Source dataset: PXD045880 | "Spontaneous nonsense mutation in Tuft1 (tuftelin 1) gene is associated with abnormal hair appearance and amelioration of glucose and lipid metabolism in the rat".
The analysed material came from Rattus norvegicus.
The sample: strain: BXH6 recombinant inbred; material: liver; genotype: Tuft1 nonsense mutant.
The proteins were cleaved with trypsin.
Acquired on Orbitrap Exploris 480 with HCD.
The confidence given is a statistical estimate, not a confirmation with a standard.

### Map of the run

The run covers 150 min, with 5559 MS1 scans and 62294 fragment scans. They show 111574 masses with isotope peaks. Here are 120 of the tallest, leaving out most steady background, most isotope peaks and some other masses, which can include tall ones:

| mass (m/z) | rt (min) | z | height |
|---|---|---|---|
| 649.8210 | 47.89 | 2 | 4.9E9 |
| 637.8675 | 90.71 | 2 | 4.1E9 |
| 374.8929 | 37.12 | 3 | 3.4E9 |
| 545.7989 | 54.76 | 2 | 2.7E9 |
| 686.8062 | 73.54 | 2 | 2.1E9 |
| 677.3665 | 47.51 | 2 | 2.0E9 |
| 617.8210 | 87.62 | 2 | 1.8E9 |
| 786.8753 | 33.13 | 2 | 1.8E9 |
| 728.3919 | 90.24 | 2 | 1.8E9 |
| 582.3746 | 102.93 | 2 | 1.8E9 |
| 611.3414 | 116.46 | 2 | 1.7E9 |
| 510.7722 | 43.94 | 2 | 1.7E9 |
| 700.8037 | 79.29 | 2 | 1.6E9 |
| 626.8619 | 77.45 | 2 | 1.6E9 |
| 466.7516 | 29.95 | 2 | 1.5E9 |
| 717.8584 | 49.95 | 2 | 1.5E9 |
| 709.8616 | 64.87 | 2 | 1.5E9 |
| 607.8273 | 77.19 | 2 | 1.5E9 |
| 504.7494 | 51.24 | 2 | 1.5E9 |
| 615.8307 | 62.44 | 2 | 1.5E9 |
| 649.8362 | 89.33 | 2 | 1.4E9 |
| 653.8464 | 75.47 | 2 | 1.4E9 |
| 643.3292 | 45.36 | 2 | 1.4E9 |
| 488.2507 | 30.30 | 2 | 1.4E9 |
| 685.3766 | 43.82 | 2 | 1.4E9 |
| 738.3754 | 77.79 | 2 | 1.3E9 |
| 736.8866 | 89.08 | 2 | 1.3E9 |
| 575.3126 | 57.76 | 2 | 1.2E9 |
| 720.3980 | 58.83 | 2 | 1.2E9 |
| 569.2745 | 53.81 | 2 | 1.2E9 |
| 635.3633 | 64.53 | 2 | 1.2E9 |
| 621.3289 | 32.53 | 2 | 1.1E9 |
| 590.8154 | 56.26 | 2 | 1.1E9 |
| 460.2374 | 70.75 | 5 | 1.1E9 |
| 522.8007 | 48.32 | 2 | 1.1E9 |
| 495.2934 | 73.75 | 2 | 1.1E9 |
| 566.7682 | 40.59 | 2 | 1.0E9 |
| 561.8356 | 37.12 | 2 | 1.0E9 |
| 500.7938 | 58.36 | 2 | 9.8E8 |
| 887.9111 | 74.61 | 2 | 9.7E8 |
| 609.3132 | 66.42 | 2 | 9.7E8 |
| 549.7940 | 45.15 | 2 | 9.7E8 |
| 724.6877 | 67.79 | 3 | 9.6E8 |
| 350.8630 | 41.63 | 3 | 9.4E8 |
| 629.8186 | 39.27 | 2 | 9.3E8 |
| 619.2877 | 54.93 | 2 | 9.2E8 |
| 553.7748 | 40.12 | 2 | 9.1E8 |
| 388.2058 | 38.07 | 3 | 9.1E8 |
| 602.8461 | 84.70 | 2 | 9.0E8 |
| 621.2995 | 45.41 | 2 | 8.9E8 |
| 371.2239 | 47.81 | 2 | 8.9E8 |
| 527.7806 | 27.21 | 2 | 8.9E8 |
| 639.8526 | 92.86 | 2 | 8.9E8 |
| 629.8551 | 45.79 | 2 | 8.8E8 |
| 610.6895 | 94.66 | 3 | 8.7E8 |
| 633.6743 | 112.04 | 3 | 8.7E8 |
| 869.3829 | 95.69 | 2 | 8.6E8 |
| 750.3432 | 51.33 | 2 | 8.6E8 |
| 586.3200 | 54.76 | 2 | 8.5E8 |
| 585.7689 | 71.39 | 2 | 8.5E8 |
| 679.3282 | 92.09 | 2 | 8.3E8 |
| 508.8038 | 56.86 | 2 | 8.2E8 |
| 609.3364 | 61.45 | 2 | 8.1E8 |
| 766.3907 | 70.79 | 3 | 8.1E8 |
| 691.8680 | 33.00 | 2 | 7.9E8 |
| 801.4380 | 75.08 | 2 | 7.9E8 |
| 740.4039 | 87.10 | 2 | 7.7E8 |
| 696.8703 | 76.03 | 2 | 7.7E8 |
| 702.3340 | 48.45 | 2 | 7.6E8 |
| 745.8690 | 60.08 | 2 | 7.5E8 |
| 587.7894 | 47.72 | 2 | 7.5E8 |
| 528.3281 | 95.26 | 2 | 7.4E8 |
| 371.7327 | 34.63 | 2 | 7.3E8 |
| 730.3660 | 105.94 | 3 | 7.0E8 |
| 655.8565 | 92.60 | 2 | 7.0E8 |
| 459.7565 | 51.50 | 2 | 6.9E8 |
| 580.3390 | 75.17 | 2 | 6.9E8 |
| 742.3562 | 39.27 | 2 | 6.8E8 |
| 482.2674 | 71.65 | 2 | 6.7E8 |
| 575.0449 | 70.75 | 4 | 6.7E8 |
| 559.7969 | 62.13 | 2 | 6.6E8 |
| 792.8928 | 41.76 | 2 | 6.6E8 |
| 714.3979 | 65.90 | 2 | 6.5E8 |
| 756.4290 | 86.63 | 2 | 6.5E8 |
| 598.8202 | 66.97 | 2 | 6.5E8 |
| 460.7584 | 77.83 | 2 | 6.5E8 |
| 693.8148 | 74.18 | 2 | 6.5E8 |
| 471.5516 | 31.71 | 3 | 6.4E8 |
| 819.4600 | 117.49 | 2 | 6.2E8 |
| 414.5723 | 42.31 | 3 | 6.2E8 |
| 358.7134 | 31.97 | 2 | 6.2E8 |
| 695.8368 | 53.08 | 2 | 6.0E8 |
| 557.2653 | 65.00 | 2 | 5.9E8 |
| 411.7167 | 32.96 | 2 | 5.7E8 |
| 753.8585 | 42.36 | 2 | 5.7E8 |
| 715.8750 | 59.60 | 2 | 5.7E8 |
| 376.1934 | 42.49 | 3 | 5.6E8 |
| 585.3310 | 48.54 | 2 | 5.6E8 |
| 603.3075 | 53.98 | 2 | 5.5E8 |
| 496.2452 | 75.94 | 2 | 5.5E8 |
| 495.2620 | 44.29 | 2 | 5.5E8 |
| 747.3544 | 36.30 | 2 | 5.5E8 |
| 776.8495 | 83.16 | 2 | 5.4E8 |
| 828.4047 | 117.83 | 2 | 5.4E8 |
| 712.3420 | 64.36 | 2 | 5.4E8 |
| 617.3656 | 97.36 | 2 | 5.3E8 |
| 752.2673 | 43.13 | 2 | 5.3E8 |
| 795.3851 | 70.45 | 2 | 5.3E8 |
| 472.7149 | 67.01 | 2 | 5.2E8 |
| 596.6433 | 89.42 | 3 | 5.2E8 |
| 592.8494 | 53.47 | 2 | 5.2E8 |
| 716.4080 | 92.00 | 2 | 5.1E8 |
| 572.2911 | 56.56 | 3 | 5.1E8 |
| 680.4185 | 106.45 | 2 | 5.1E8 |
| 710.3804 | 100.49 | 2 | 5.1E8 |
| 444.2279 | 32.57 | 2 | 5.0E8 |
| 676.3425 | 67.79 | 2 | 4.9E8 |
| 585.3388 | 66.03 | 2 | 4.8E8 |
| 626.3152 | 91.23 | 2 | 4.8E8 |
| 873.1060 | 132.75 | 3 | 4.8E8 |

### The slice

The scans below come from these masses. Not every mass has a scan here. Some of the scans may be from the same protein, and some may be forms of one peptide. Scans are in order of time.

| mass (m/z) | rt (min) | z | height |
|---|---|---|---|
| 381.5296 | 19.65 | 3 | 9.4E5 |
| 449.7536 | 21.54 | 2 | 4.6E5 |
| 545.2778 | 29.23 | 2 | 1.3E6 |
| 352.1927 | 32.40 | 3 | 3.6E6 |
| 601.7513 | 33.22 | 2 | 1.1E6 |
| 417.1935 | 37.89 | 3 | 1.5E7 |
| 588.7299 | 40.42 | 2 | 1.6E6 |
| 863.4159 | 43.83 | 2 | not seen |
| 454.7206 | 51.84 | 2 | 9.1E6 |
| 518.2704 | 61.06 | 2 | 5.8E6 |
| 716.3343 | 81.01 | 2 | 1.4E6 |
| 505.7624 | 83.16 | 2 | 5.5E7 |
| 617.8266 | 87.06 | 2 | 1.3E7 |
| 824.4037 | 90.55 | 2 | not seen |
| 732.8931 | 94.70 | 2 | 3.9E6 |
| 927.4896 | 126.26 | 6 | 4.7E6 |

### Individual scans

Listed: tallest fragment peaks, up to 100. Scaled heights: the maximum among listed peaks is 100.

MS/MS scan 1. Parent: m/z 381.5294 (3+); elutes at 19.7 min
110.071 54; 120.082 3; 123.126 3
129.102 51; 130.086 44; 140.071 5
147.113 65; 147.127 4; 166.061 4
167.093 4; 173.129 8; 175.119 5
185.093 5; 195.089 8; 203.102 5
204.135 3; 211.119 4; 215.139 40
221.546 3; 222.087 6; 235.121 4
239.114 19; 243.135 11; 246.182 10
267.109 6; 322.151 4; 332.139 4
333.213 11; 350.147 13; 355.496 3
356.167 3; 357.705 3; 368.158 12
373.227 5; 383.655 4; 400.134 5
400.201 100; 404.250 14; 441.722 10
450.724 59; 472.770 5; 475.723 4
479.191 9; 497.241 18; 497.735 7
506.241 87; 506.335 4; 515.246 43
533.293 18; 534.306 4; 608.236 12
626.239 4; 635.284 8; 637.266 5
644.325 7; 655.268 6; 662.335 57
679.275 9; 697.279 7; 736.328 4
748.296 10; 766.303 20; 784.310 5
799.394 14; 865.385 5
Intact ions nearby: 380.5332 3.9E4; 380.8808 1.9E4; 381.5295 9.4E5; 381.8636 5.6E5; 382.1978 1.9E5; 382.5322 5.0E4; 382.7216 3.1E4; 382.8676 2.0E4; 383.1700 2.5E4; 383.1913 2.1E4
Fragment matches: imm. H at 110.071, y1-H2O at 129.102, y1-NH3 at 130.086, y1 at 147.113, internal TH-CO at 211.119, a2 at 215.139, internal TH at 239.114, b2 at 243.135, y2 at 246.182, internal HE at 267.109, y3 at 333.213, internal ETH-H2O at 350.147, internal ETH at 368.158, y7++ at 400.201, y4 at 404.250, y8-H2O++ at 441.722, y8++ at 450.724, y9-H2O++ at 506.241, y9++ at 515.246, y5 at 533.293, y6-H2O at 644.325, y6 at 662.335, y7 at 799.394
Possible identities: {"LETHEEASVK": "99%"}

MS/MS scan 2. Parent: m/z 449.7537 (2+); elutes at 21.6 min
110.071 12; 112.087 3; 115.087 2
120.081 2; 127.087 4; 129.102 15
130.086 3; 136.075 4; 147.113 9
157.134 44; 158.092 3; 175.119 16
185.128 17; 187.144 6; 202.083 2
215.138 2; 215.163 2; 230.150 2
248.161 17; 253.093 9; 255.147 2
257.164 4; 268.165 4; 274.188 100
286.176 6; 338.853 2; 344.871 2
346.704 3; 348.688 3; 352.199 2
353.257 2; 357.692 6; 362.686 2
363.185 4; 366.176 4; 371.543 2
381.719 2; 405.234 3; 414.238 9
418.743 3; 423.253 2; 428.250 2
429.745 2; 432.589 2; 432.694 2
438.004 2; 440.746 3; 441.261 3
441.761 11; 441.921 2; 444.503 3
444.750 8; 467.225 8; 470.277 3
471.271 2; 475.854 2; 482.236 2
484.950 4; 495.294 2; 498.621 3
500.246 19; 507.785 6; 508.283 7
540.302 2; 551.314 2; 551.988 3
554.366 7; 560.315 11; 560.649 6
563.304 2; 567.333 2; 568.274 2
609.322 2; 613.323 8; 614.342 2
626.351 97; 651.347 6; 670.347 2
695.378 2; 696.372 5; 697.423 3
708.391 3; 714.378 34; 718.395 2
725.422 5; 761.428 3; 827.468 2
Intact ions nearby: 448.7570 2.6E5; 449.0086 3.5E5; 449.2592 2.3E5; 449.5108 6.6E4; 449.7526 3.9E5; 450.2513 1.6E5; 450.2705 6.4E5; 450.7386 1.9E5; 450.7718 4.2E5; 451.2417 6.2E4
Fragment matches: imm. H at 110.071, y1-H2O at 129.102, y1-NH3 at 130.086, y1 at 147.113, a2 at 157.134, b2 at 185.128, y2-H2O at 230.150, y2 at 248.161, b3-H2O at 268.165, b3 at 286.176, y6-H2O++ at 348.688, internal TIH at 352.199, y6++ at 357.692, y3 at 363.185, internal IHD at 366.176, y7-H2O++ at 405.234, y7++ at 414.238, prec-H2O++ at 440.746, internal TIHD at 467.225, y4-H2O at 482.236, y4 at 500.246, y5 at 613.323, b6 at 651.347, y6-H2O at 696.372, y6 at 714.378, y7 at 827.468
Possible identities: {"ALTIHDTK": "99%"}

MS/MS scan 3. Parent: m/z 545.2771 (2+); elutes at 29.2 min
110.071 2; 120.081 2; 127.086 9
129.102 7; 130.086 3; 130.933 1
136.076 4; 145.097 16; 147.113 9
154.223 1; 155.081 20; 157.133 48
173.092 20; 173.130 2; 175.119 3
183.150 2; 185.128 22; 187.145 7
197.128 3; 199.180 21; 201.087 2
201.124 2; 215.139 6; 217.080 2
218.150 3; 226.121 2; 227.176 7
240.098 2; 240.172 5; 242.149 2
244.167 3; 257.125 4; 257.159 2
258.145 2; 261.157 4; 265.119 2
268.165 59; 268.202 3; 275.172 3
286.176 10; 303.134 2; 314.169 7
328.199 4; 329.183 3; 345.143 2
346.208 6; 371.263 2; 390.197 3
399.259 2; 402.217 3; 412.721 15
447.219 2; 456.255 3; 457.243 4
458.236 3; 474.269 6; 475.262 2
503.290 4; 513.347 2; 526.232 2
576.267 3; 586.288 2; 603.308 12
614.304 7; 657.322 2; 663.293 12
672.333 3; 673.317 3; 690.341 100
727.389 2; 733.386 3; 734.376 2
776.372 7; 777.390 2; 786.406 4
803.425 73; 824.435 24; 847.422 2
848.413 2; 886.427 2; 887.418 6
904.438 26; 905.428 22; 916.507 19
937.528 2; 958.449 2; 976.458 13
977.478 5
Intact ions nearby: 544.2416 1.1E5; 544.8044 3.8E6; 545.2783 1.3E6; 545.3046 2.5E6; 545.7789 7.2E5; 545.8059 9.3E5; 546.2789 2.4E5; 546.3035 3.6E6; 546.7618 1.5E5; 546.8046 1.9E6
Fragment matches: y1-H2O at 129.102, y1-NH3 at 130.086, y1 at 147.113, a2 at 157.133, b2 at 185.128, y2-H2O at 257.159, y2-NH3 at 258.145, y2 at 275.172, a3 at 286.176, b3 at 314.169, y3 at 390.197, y4 at 447.219, y5 at 576.267, y6 at 663.293, y7 at 776.372, y8-H2O at 887.418, y8 at 905.428, y9-H2O at 958.449, y9 at 976.458
Possible identities: {"IAELSEGDQK": "99%"}

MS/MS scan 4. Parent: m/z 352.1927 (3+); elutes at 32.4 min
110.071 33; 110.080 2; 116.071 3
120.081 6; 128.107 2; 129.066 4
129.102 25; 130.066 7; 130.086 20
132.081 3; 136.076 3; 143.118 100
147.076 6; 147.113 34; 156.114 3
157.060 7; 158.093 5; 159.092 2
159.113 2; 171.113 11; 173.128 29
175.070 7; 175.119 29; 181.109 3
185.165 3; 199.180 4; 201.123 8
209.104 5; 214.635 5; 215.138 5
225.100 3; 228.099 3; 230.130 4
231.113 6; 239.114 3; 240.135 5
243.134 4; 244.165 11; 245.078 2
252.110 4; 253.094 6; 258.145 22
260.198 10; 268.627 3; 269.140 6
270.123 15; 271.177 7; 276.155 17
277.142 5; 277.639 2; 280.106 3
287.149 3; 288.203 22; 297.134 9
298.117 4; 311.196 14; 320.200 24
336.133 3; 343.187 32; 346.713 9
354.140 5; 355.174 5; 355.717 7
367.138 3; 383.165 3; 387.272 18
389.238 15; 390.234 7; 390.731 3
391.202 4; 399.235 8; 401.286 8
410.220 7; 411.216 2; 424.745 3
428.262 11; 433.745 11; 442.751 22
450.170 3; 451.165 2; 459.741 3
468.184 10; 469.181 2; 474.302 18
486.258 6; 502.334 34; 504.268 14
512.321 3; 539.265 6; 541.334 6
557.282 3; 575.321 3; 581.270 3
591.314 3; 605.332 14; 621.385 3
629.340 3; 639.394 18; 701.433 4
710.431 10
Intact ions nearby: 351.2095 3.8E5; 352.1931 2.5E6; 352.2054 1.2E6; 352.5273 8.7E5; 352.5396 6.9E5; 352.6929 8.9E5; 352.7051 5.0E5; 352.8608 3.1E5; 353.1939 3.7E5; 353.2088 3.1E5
Fragment matches: imm. H at 110.071, y1-NH3 at 158.093, y1 at 175.119, y2-NH3 at 271.177, y2 at 288.203, b3-H2O at 336.133, b3 at 354.140, y3 at 387.272, b4-H2O at 450.170, b4 at 468.184, y4 at 474.302, b5 at 581.270, y6 at 701.433
Possible identities: {"TDHNLSVLR": "99%"}

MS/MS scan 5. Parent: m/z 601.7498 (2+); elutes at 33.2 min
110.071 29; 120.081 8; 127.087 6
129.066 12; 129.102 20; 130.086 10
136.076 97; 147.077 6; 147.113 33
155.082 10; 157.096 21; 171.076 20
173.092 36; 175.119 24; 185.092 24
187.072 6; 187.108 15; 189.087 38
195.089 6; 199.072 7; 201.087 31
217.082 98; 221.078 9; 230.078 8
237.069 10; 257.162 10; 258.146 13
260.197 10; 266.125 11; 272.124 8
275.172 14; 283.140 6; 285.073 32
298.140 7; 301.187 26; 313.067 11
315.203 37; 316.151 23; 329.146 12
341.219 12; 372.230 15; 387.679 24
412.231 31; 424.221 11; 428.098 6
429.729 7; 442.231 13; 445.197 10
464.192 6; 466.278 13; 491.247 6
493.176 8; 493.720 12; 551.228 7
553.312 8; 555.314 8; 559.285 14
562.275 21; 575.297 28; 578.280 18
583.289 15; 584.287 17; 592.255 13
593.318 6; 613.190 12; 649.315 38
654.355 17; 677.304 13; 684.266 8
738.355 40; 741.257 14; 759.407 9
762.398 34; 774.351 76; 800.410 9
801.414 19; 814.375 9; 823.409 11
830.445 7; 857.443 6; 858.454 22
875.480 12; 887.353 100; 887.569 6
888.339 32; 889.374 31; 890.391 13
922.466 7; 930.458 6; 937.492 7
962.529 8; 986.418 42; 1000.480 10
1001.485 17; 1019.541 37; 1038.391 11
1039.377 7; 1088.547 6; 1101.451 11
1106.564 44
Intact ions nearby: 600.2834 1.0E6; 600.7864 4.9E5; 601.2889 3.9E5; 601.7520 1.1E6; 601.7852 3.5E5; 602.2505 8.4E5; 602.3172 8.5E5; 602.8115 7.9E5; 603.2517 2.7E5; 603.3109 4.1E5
Fragment matches: imm. H at 110.071, y1-H2O at 129.102, y1-NH3 at 130.086, imm. Y at 136.076, y1 at 147.113, a2 at 189.087, b2-H2O at 199.072, b2 at 217.082, y2-H2O at 257.162, y2-NH3 at 258.146, y2 at 275.172, b3-H2O at 298.140, b3 at 316.151, y3 at 412.231, internal YYH at 464.192, y7++ at 493.720, y8++ at 551.228, y4 at 575.297, internal YYHQ at 592.255, internal C[Methylthio]YYH at 613.190, y5 at 738.355, y6 at 887.353, y7 at 986.418, b8-H2O at 1038.391, b8-NH3 at 1039.377, y8 at 1101.451
Possible identities: {"TDVC[Methylthio]YYHQK": "90%"}

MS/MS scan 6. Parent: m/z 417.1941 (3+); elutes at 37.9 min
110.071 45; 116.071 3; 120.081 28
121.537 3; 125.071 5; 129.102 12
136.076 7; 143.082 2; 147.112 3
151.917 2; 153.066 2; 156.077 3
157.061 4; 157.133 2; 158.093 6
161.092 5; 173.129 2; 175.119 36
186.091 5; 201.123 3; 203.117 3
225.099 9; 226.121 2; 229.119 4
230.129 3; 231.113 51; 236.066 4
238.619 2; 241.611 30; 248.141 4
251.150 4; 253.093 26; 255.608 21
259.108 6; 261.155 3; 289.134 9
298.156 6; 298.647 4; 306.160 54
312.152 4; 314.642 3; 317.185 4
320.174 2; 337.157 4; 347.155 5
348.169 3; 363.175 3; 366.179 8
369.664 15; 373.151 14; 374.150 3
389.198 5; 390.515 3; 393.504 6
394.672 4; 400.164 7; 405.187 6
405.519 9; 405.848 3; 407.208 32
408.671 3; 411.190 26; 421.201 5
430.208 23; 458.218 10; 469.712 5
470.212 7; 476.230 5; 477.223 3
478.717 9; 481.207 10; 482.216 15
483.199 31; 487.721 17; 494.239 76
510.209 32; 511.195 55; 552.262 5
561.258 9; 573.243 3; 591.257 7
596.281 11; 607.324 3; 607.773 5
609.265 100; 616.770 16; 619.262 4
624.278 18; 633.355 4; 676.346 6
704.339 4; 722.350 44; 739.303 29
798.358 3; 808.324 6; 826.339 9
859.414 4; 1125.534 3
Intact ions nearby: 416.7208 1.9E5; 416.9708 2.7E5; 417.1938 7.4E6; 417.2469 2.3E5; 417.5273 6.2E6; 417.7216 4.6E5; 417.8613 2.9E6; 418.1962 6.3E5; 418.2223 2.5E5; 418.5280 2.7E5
Fragment matches: imm. H at 110.071, imm. F at 120.081, y1-NH3 at 158.093, y1 at 175.119, internal LD-CO at 201.123, internal DH-CO at 225.099, internal LD at 229.119, y4-H2O++ at 238.619, a2 at 248.141, internal HL at 251.150, internal DH at 253.093, b4-H2O++ at 255.608, b2-NH3 at 259.108, y2-NH3 at 289.134, y2 at 306.160, b5-H2O++ at 312.152, internal DHL at 366.179, b6-H2O++ at 369.664, b3-H2O at 373.151, y3-H2O at 389.198, internal FDH at 400.164, y3 at 407.208, prec-H2O+++ at 411.190, y7-H2O++ at 421.201, y7++ at 430.208, y4-H2O at 476.230, y8-H2O++ at 478.717, internal DHLD at 481.207, y8++ at 487.721, y4 at 494.239, b4-H2O at 510.209, b4-NH3 at 511.195, y9++ at 561.258, y5-H2O at 591.257, y5 at 609.265, b5-NH3 at 624.278, y6-H2O at 704.339, y6 at 722.350, b6-NH3 at 739.303, b7-NH3 at 826.339, y7 at 859.414
Possible identities: {"QFDHLDSTMR": "99%"}

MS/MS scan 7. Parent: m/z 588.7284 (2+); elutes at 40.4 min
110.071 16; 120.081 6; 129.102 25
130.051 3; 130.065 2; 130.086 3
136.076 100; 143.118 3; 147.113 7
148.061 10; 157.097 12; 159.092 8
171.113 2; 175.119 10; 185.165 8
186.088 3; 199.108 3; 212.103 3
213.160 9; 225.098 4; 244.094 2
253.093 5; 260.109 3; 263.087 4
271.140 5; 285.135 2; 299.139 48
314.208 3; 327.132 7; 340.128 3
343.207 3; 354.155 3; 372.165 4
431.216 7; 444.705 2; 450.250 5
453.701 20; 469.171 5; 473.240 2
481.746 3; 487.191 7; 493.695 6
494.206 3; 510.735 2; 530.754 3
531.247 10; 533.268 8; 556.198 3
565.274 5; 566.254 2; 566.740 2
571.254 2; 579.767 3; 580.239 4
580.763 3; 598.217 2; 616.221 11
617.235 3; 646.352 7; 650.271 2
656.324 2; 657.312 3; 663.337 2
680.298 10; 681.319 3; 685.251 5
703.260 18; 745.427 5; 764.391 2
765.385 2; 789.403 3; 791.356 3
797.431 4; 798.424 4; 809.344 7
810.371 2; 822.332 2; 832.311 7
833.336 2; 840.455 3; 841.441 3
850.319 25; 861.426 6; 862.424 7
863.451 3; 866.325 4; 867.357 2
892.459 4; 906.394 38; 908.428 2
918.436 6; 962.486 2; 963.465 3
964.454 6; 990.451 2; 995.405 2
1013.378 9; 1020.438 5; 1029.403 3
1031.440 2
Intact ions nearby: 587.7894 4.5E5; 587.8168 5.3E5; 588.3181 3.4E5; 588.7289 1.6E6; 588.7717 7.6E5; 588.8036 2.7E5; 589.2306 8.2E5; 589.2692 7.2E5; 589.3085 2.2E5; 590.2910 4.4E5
Fragment matches: imm. H at 110.071, imm. F at 120.081, y1-H2O at 130.051, imm. Y at 136.076, y1 at 148.061, y2 at 263.087, a2 at 299.139, b2 at 327.132, internal FSH-H2O at 354.155, internal FSH at 372.165, internal HDTD at 469.171, internal FSHD at 487.191, y5-H2O at 598.217, y5 at 616.221, y6-H2O at 685.251, y6 at 703.260, y7-H2O at 832.311, y7 at 850.319, y8 at 1013.378, b8 at 1029.403
Possible identities: {"YYFSHDTDE": "98%"}

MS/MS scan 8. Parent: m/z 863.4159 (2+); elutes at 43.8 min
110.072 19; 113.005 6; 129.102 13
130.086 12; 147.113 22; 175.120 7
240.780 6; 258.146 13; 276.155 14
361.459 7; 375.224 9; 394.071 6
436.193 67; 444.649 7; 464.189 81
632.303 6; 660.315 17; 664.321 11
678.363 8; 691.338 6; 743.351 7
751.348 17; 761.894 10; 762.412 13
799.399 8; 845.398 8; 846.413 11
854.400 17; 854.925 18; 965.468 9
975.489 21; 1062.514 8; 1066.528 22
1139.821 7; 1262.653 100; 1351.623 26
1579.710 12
Fragment matches: imm. H at 110.072, y1-H2O at 129.102, y1-NH3 at 130.086, y1 at 147.113, y2-H2O at 258.146, y2 at 276.155, y3 at 375.224, a5 at 436.193, b5 at 464.189, b7 at 660.315, y6 at 664.321, b8-H2O at 743.351, y7 at 751.348, y16-NH3++ at 799.399, y8-H2O at 846.413, prec-H2O++ at 854.400, y9 at 965.468, b10 at 975.489, b11 at 1062.514, y10 at 1066.528, y12 at 1262.653, b14 at 1351.623, b16 at 1579.710
Possible identities: {"[Gln->pyro-Glu]-QGTGHPVTTISSSDVEK": "99%"}

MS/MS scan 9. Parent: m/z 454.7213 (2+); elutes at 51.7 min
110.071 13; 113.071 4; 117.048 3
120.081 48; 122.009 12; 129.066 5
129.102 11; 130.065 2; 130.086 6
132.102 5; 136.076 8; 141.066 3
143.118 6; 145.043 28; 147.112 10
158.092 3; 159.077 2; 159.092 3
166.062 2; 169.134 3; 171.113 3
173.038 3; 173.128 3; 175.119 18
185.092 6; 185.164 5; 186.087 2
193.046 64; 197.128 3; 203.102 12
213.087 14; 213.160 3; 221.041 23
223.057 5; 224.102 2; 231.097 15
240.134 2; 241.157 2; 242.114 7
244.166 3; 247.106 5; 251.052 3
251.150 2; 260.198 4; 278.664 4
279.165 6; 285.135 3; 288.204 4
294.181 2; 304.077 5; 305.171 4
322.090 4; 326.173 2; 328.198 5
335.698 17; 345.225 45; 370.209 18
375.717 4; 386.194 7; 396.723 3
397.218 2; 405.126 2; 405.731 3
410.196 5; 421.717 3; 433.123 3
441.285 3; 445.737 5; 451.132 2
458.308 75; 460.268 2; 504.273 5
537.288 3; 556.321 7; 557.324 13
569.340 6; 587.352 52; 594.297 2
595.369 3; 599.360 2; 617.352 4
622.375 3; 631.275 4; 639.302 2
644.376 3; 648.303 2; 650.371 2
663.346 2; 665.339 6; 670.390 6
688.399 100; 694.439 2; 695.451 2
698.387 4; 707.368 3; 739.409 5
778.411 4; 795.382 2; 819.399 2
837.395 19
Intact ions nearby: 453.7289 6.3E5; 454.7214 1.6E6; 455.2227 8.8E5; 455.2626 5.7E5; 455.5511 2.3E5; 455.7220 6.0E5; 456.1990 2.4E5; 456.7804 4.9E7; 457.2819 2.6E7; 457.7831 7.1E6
Fragment matches: internal LG-CO at 143.118, y1-NH3 at 158.092, internal LG at 171.113, y1 at 175.119, a2 at 193.046, internal TE-CO at 203.102, internal TE-H2O at 213.087, b2 at 221.041, internal C[Methylthio]T-CO at 223.057, internal TE at 231.097, internal C[Methylthio]T at 251.052, y2 at 288.204, y5++ at 294.181, b3-H2O at 304.077, b3 at 322.090, y3-NH3 at 328.198, y6-H2O++ at 335.698, y3 at 345.225, y7-H2O++ at 410.196, b4-H2O at 433.123, y4-NH3 at 441.285, b4 at 451.132, y4 at 458.308, y5-H2O at 569.340, y5 at 587.352, y6-H2O at 670.390, y6 at 688.399, y7 at 837.395
Possible identities: {"AC[Methylthio]TELGIR": "99%"}

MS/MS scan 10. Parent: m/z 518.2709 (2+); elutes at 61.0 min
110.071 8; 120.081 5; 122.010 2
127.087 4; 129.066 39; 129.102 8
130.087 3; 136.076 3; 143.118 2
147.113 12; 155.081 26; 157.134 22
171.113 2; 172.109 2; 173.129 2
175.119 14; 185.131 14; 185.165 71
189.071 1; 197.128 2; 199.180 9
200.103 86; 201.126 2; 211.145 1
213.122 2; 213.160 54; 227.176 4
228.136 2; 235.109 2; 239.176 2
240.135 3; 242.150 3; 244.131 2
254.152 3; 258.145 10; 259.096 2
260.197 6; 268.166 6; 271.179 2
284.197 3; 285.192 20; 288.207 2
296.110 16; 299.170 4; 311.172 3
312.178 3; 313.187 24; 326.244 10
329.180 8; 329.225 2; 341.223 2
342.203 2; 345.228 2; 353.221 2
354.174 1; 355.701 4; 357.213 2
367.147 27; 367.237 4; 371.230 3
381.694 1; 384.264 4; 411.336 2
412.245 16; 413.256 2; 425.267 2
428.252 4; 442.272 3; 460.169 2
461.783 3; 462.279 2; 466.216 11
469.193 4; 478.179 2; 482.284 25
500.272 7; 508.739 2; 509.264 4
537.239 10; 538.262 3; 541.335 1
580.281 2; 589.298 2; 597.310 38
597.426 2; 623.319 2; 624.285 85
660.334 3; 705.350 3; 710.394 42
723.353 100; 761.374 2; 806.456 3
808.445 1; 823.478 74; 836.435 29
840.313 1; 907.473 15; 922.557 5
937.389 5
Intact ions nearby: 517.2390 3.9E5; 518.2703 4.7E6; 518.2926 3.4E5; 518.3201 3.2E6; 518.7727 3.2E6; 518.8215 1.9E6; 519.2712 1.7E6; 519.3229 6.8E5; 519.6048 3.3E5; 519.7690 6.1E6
Fragment matches: b2 at 129.066, y1-H2O at 129.102, y1-NH3 at 130.087, internal AV-CO at 143.118, y1 at 147.113, internal AV at 171.113, a3 at 172.109, b3 at 200.103, internal VSA-H2O at 240.135, internal AVA at 242.150, internal VSA at 258.145, internal ALV at 284.197, a4 at 285.192, y2 at 296.110, b4 at 313.187, internal SAVA at 329.180, internal VSAV at 357.213, y3 at 367.147, internal ALVS at 371.230, y4 at 466.216, prec-H2O++ at 509.264, y6 at 624.285, y7 at 723.353, y8 at 836.435, y9 at 907.473
Possible identities: {"GAALVSAVAC[Methylthio]K": "99%"}
Probable co-eluting peptide: LVLLDGIHR [z=2] - y1 at 175.119, b2 at 213.160, y2 at 312.178, b3 at 326.244, y4 at 482.284, y5 at 597.310, y6 at 710.394, y7 at 823.478

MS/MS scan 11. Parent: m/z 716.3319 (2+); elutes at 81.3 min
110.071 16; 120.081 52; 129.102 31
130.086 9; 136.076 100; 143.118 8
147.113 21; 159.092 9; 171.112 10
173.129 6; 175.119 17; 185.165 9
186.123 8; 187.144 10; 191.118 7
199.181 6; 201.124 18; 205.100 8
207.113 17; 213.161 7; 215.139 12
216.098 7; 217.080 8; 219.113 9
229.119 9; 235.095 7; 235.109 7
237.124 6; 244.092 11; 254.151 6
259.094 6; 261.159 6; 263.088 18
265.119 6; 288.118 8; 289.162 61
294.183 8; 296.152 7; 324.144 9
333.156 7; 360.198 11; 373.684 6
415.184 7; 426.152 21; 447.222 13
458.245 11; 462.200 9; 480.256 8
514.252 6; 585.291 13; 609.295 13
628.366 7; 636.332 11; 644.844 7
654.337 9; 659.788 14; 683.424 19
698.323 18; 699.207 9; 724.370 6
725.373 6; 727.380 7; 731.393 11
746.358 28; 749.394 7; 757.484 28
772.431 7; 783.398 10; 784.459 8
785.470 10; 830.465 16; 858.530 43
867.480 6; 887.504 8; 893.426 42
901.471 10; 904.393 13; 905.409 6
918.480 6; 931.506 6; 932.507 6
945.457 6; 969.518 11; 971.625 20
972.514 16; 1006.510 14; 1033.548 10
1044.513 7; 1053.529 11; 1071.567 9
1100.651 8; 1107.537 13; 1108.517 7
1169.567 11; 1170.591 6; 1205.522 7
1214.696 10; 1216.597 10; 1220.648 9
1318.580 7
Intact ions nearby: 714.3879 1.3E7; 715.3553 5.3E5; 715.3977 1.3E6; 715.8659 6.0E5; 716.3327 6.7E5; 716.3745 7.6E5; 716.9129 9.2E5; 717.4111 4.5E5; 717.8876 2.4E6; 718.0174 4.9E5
Fragment matches: imm. H at 110.071, imm. F at 120.081, imm. Y at 136.076, y1 at 175.119, a2 at 235.095, b2 at 263.088, y5-H2O++ at 296.152, y6++ at 373.684, b3 at 426.152, y7++ at 447.222, y4 at 480.256, y9++ at 585.291, y5 at 609.295, y10++ at 659.788, y6 at 746.358, y7 at 893.426, y8 at 1006.510, y9 at 1169.567, y10 at 1318.580
Possible identities: {"IC[Methylthio]YIFHETFGR": "99%"}

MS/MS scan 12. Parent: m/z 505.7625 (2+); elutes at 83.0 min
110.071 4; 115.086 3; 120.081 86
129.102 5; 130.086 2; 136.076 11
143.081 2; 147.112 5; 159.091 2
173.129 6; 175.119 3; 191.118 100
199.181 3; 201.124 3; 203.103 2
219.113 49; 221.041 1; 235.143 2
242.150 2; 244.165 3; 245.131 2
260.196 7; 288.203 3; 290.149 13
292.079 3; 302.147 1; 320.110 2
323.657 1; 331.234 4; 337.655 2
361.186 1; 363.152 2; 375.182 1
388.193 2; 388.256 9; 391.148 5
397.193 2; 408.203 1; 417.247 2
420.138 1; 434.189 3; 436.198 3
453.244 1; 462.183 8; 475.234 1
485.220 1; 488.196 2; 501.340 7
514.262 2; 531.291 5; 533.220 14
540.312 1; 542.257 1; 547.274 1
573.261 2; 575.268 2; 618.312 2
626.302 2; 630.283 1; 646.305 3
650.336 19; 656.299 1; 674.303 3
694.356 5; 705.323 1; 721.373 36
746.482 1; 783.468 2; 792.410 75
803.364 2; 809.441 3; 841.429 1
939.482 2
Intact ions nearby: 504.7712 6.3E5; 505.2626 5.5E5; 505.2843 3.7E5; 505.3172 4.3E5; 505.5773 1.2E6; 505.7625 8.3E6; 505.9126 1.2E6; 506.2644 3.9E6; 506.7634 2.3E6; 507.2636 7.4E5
Fragment matches: internal AA-CO at 115.086, imm. F at 120.081, y1-H2O at 129.102, y1-NH3 at 130.086, internal AA at 143.081, y1 at 147.112, a2 at 191.118, b2 at 219.113, internal AC[Methylthio] at 221.041, internal LGA at 242.150, y2 at 260.196, b3 at 290.149, internal AAC[Methylthio] at 292.079, internal C[Methylthio]LG at 320.110, y3 at 331.234, b4 at 361.186, y8-NH3++ at 388.193, y4 at 388.256, internal AC[Methylthio]LG at 391.148, y5 at 501.340, y6 at 650.336, y7 at 721.373, y8 at 792.410, y9 at 939.482
Possible identities: {"AFAAC[Methylthio]LGAIK": "99%"}

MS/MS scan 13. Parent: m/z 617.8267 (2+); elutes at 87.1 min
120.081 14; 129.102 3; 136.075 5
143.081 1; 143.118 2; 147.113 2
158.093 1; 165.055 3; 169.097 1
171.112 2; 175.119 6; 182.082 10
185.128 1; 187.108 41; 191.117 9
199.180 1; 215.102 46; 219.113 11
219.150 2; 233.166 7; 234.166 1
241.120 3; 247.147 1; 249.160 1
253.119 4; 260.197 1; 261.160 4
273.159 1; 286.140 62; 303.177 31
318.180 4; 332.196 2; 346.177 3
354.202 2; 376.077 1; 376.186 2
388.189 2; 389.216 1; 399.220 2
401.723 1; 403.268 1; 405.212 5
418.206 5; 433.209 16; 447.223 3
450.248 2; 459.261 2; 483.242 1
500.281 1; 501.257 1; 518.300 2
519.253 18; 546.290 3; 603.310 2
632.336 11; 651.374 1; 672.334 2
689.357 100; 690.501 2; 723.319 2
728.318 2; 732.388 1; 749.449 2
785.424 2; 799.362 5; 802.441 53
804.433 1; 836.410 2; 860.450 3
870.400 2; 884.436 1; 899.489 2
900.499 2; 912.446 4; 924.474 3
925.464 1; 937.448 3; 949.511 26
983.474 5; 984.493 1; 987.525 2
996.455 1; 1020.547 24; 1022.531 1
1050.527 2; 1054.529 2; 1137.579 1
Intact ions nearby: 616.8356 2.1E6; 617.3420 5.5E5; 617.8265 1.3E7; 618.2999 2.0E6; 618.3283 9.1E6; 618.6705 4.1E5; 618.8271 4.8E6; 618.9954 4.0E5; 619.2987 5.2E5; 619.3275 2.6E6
Fragment matches: imm. F at 120.081, internal VA-CO at 143.118, y1-NH3 at 158.093, internal VA at 171.112, y1 at 175.119, a2 at 187.108, internal AF-CO at 191.117, b2 at 215.102, internal AF at 219.113, internal FL-CO at 233.166, internal FL at 261.160, b3 at 286.140, y2 at 303.177, internal VAF at 318.180, internal AFL at 332.196, internal AFLG at 389.216, y7++ at 401.723, a4 at 405.212, y3 at 418.206, b4 at 433.209, a5 at 518.300, y4 at 519.253, b5 at 546.290, b6 at 603.310, y5 at 632.336, y6-NH3 at 672.334, y6 at 689.357, y7 at 802.441, y8 at 949.511, y9 at 1020.547
Possible identities: {"DVAFLGITDQR": "99%"}

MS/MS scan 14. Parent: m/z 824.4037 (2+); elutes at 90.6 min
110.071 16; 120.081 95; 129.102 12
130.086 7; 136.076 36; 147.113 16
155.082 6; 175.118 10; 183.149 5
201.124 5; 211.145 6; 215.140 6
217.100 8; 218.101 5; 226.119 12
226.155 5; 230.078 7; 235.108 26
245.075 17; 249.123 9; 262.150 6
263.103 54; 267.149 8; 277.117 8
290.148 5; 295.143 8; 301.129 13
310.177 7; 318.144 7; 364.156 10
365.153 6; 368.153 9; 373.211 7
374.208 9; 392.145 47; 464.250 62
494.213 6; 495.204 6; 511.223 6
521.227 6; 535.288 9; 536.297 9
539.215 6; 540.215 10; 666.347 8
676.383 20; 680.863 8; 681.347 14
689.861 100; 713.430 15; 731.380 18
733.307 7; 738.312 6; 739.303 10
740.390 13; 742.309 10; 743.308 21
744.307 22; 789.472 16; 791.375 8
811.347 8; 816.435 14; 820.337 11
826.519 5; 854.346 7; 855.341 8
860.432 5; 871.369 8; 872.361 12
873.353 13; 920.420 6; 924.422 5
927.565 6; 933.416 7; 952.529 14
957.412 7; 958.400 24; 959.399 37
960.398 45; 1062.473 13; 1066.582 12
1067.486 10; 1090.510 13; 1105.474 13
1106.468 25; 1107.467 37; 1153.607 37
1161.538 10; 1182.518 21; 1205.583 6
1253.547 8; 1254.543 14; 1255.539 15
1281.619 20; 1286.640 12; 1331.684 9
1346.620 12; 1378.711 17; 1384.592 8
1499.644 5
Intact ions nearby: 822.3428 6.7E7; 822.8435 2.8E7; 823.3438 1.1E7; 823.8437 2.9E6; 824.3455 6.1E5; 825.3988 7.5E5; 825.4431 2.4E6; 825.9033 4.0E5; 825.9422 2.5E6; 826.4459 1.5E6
Fragment matches: y1 at 175.118, b2 at 230.078, y2 at 262.150, y13++ at 666.347, y7 at 713.430, y8 at 826.519, y9 at 927.565, y13 at 1331.684
Possible identities: {"NDSPC[Methylthio]GTTIGPILASR": "90%"}
Probable co-eluting peptide: FGYVDFESAEDLEK [z=2] - y1 at 147.113, y7 at 791.375, y8 at 920.420, y9 at 1067.486, y10 at 1182.518

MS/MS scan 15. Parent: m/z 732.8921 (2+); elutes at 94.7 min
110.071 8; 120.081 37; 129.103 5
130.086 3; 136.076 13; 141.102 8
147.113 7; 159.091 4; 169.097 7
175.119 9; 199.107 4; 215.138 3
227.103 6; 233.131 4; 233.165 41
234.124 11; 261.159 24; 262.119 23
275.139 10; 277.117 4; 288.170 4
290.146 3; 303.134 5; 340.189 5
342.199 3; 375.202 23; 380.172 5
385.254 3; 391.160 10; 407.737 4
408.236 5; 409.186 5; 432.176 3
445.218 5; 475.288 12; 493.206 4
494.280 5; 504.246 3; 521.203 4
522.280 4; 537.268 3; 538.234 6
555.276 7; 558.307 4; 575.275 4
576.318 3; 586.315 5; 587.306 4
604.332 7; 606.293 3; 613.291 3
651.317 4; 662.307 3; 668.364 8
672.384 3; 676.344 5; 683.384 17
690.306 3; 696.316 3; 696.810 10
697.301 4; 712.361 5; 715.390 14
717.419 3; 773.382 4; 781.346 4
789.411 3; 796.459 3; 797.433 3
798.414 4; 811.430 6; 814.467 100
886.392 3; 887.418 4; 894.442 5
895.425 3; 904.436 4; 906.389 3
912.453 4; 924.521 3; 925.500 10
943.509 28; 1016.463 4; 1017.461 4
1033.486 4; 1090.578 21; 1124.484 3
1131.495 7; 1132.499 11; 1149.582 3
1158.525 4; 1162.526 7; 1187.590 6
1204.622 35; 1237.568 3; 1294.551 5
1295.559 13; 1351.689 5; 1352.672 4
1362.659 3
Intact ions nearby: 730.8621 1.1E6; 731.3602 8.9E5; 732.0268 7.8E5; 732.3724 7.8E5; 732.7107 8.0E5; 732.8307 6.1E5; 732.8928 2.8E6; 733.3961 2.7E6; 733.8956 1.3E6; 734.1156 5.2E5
Fragment matches: imm. F at 120.081, y1-H2O at 129.103, y1-NH3 at 130.086, y1 at 147.113, internal EP-CO at 199.107, internal EP at 227.103, a2 at 233.165, internal FN-CO at 234.124, b2 at 261.159, internal FN at 262.119, internal FE at 277.117, internal EPL at 340.189, b3 at 375.202, internal NFE at 391.160, y7++ at 407.737, internal FNF at 409.186, y4 at 475.288, internal FNFE at 538.234, internal PLESQ at 555.276, y5-H2O at 586.315, y5-NH3 at 587.306, y5 at 604.332, b5 at 651.317, internal PLESQI at 668.364, y11++ at 676.344, y6 at 717.419, y7-H2O at 796.459, y7-NH3 at 797.433, y7 at 814.467, y8-H2O at 925.500, y8 at 943.509, y9 at 1090.578, y10 at 1204.622, y11 at 1351.689
Possible identities: {"IFNFEPLESQIK": "99%"}

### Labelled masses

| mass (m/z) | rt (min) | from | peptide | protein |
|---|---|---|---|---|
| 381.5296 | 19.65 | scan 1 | LETHEEASVK | Gck |
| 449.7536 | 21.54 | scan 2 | ALTIHDTK | Uba6 |
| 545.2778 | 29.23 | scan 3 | IAELSEGDQK | a variant or close relative of Gtpbp4 |
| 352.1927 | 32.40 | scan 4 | TDHNLSVLR | Parp12 |
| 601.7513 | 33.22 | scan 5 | TDVC[Methylthio]YYHQK | St6gal1 |
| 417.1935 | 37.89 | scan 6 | QFDHLDSTMR | Ftcd |
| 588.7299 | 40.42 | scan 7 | YYFSHDTDE | Uba6 |
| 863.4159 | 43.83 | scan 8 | [Gln->pyro-Glu]-QGTGHPVTTISSSDVEK | Parp12 |
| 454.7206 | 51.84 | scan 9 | AC[Methylthio]TELGIR | Pc |
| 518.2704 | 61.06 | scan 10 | GAALVSAVAC[Methylthio]K | Gck |
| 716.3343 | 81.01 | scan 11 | IC[Methylthio]YIFHETFGR | Dnm1l |
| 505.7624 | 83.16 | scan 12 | AFAAC[Methylthio]LGAIK | Ftcd |
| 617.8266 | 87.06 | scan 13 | DVAFLGITDQR | Mbl2 |
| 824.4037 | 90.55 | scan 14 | NDSPC[Methylthio]GTTIGPILASR | Dnpep |
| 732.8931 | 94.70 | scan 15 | IFNFEPLESQIK | Uba6 |
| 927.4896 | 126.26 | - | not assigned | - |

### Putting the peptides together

- Scans 1 and 10: 2 peptides of Hexokinase-4 (Gck, P17712). These scans cover residues 47-56 and 448-458 of its 465 residues.
- Scans 2, 7 and 15: 3 peptides of Ubiquitin-like modifier activating enzyme 6 (Uba6, A0ABK0LTY5). These scans cover residues 351-358, 560-571 and 1309-1317 of its 1317 residues.
- Scans 4 and 8: 2 peptides of Protein mono-ADP-ribosyltransferase PARP12 (Parp12, A6IET7). These scans cover residues 126-134 and 399-415 of its 706 residues.
- Scans 6 and 12: 2 peptides of Formimidoyltransferase-cyclodeaminase (Ftcd, O88618). These scans cover residues 383-392 and 415-424 of its 541 residues.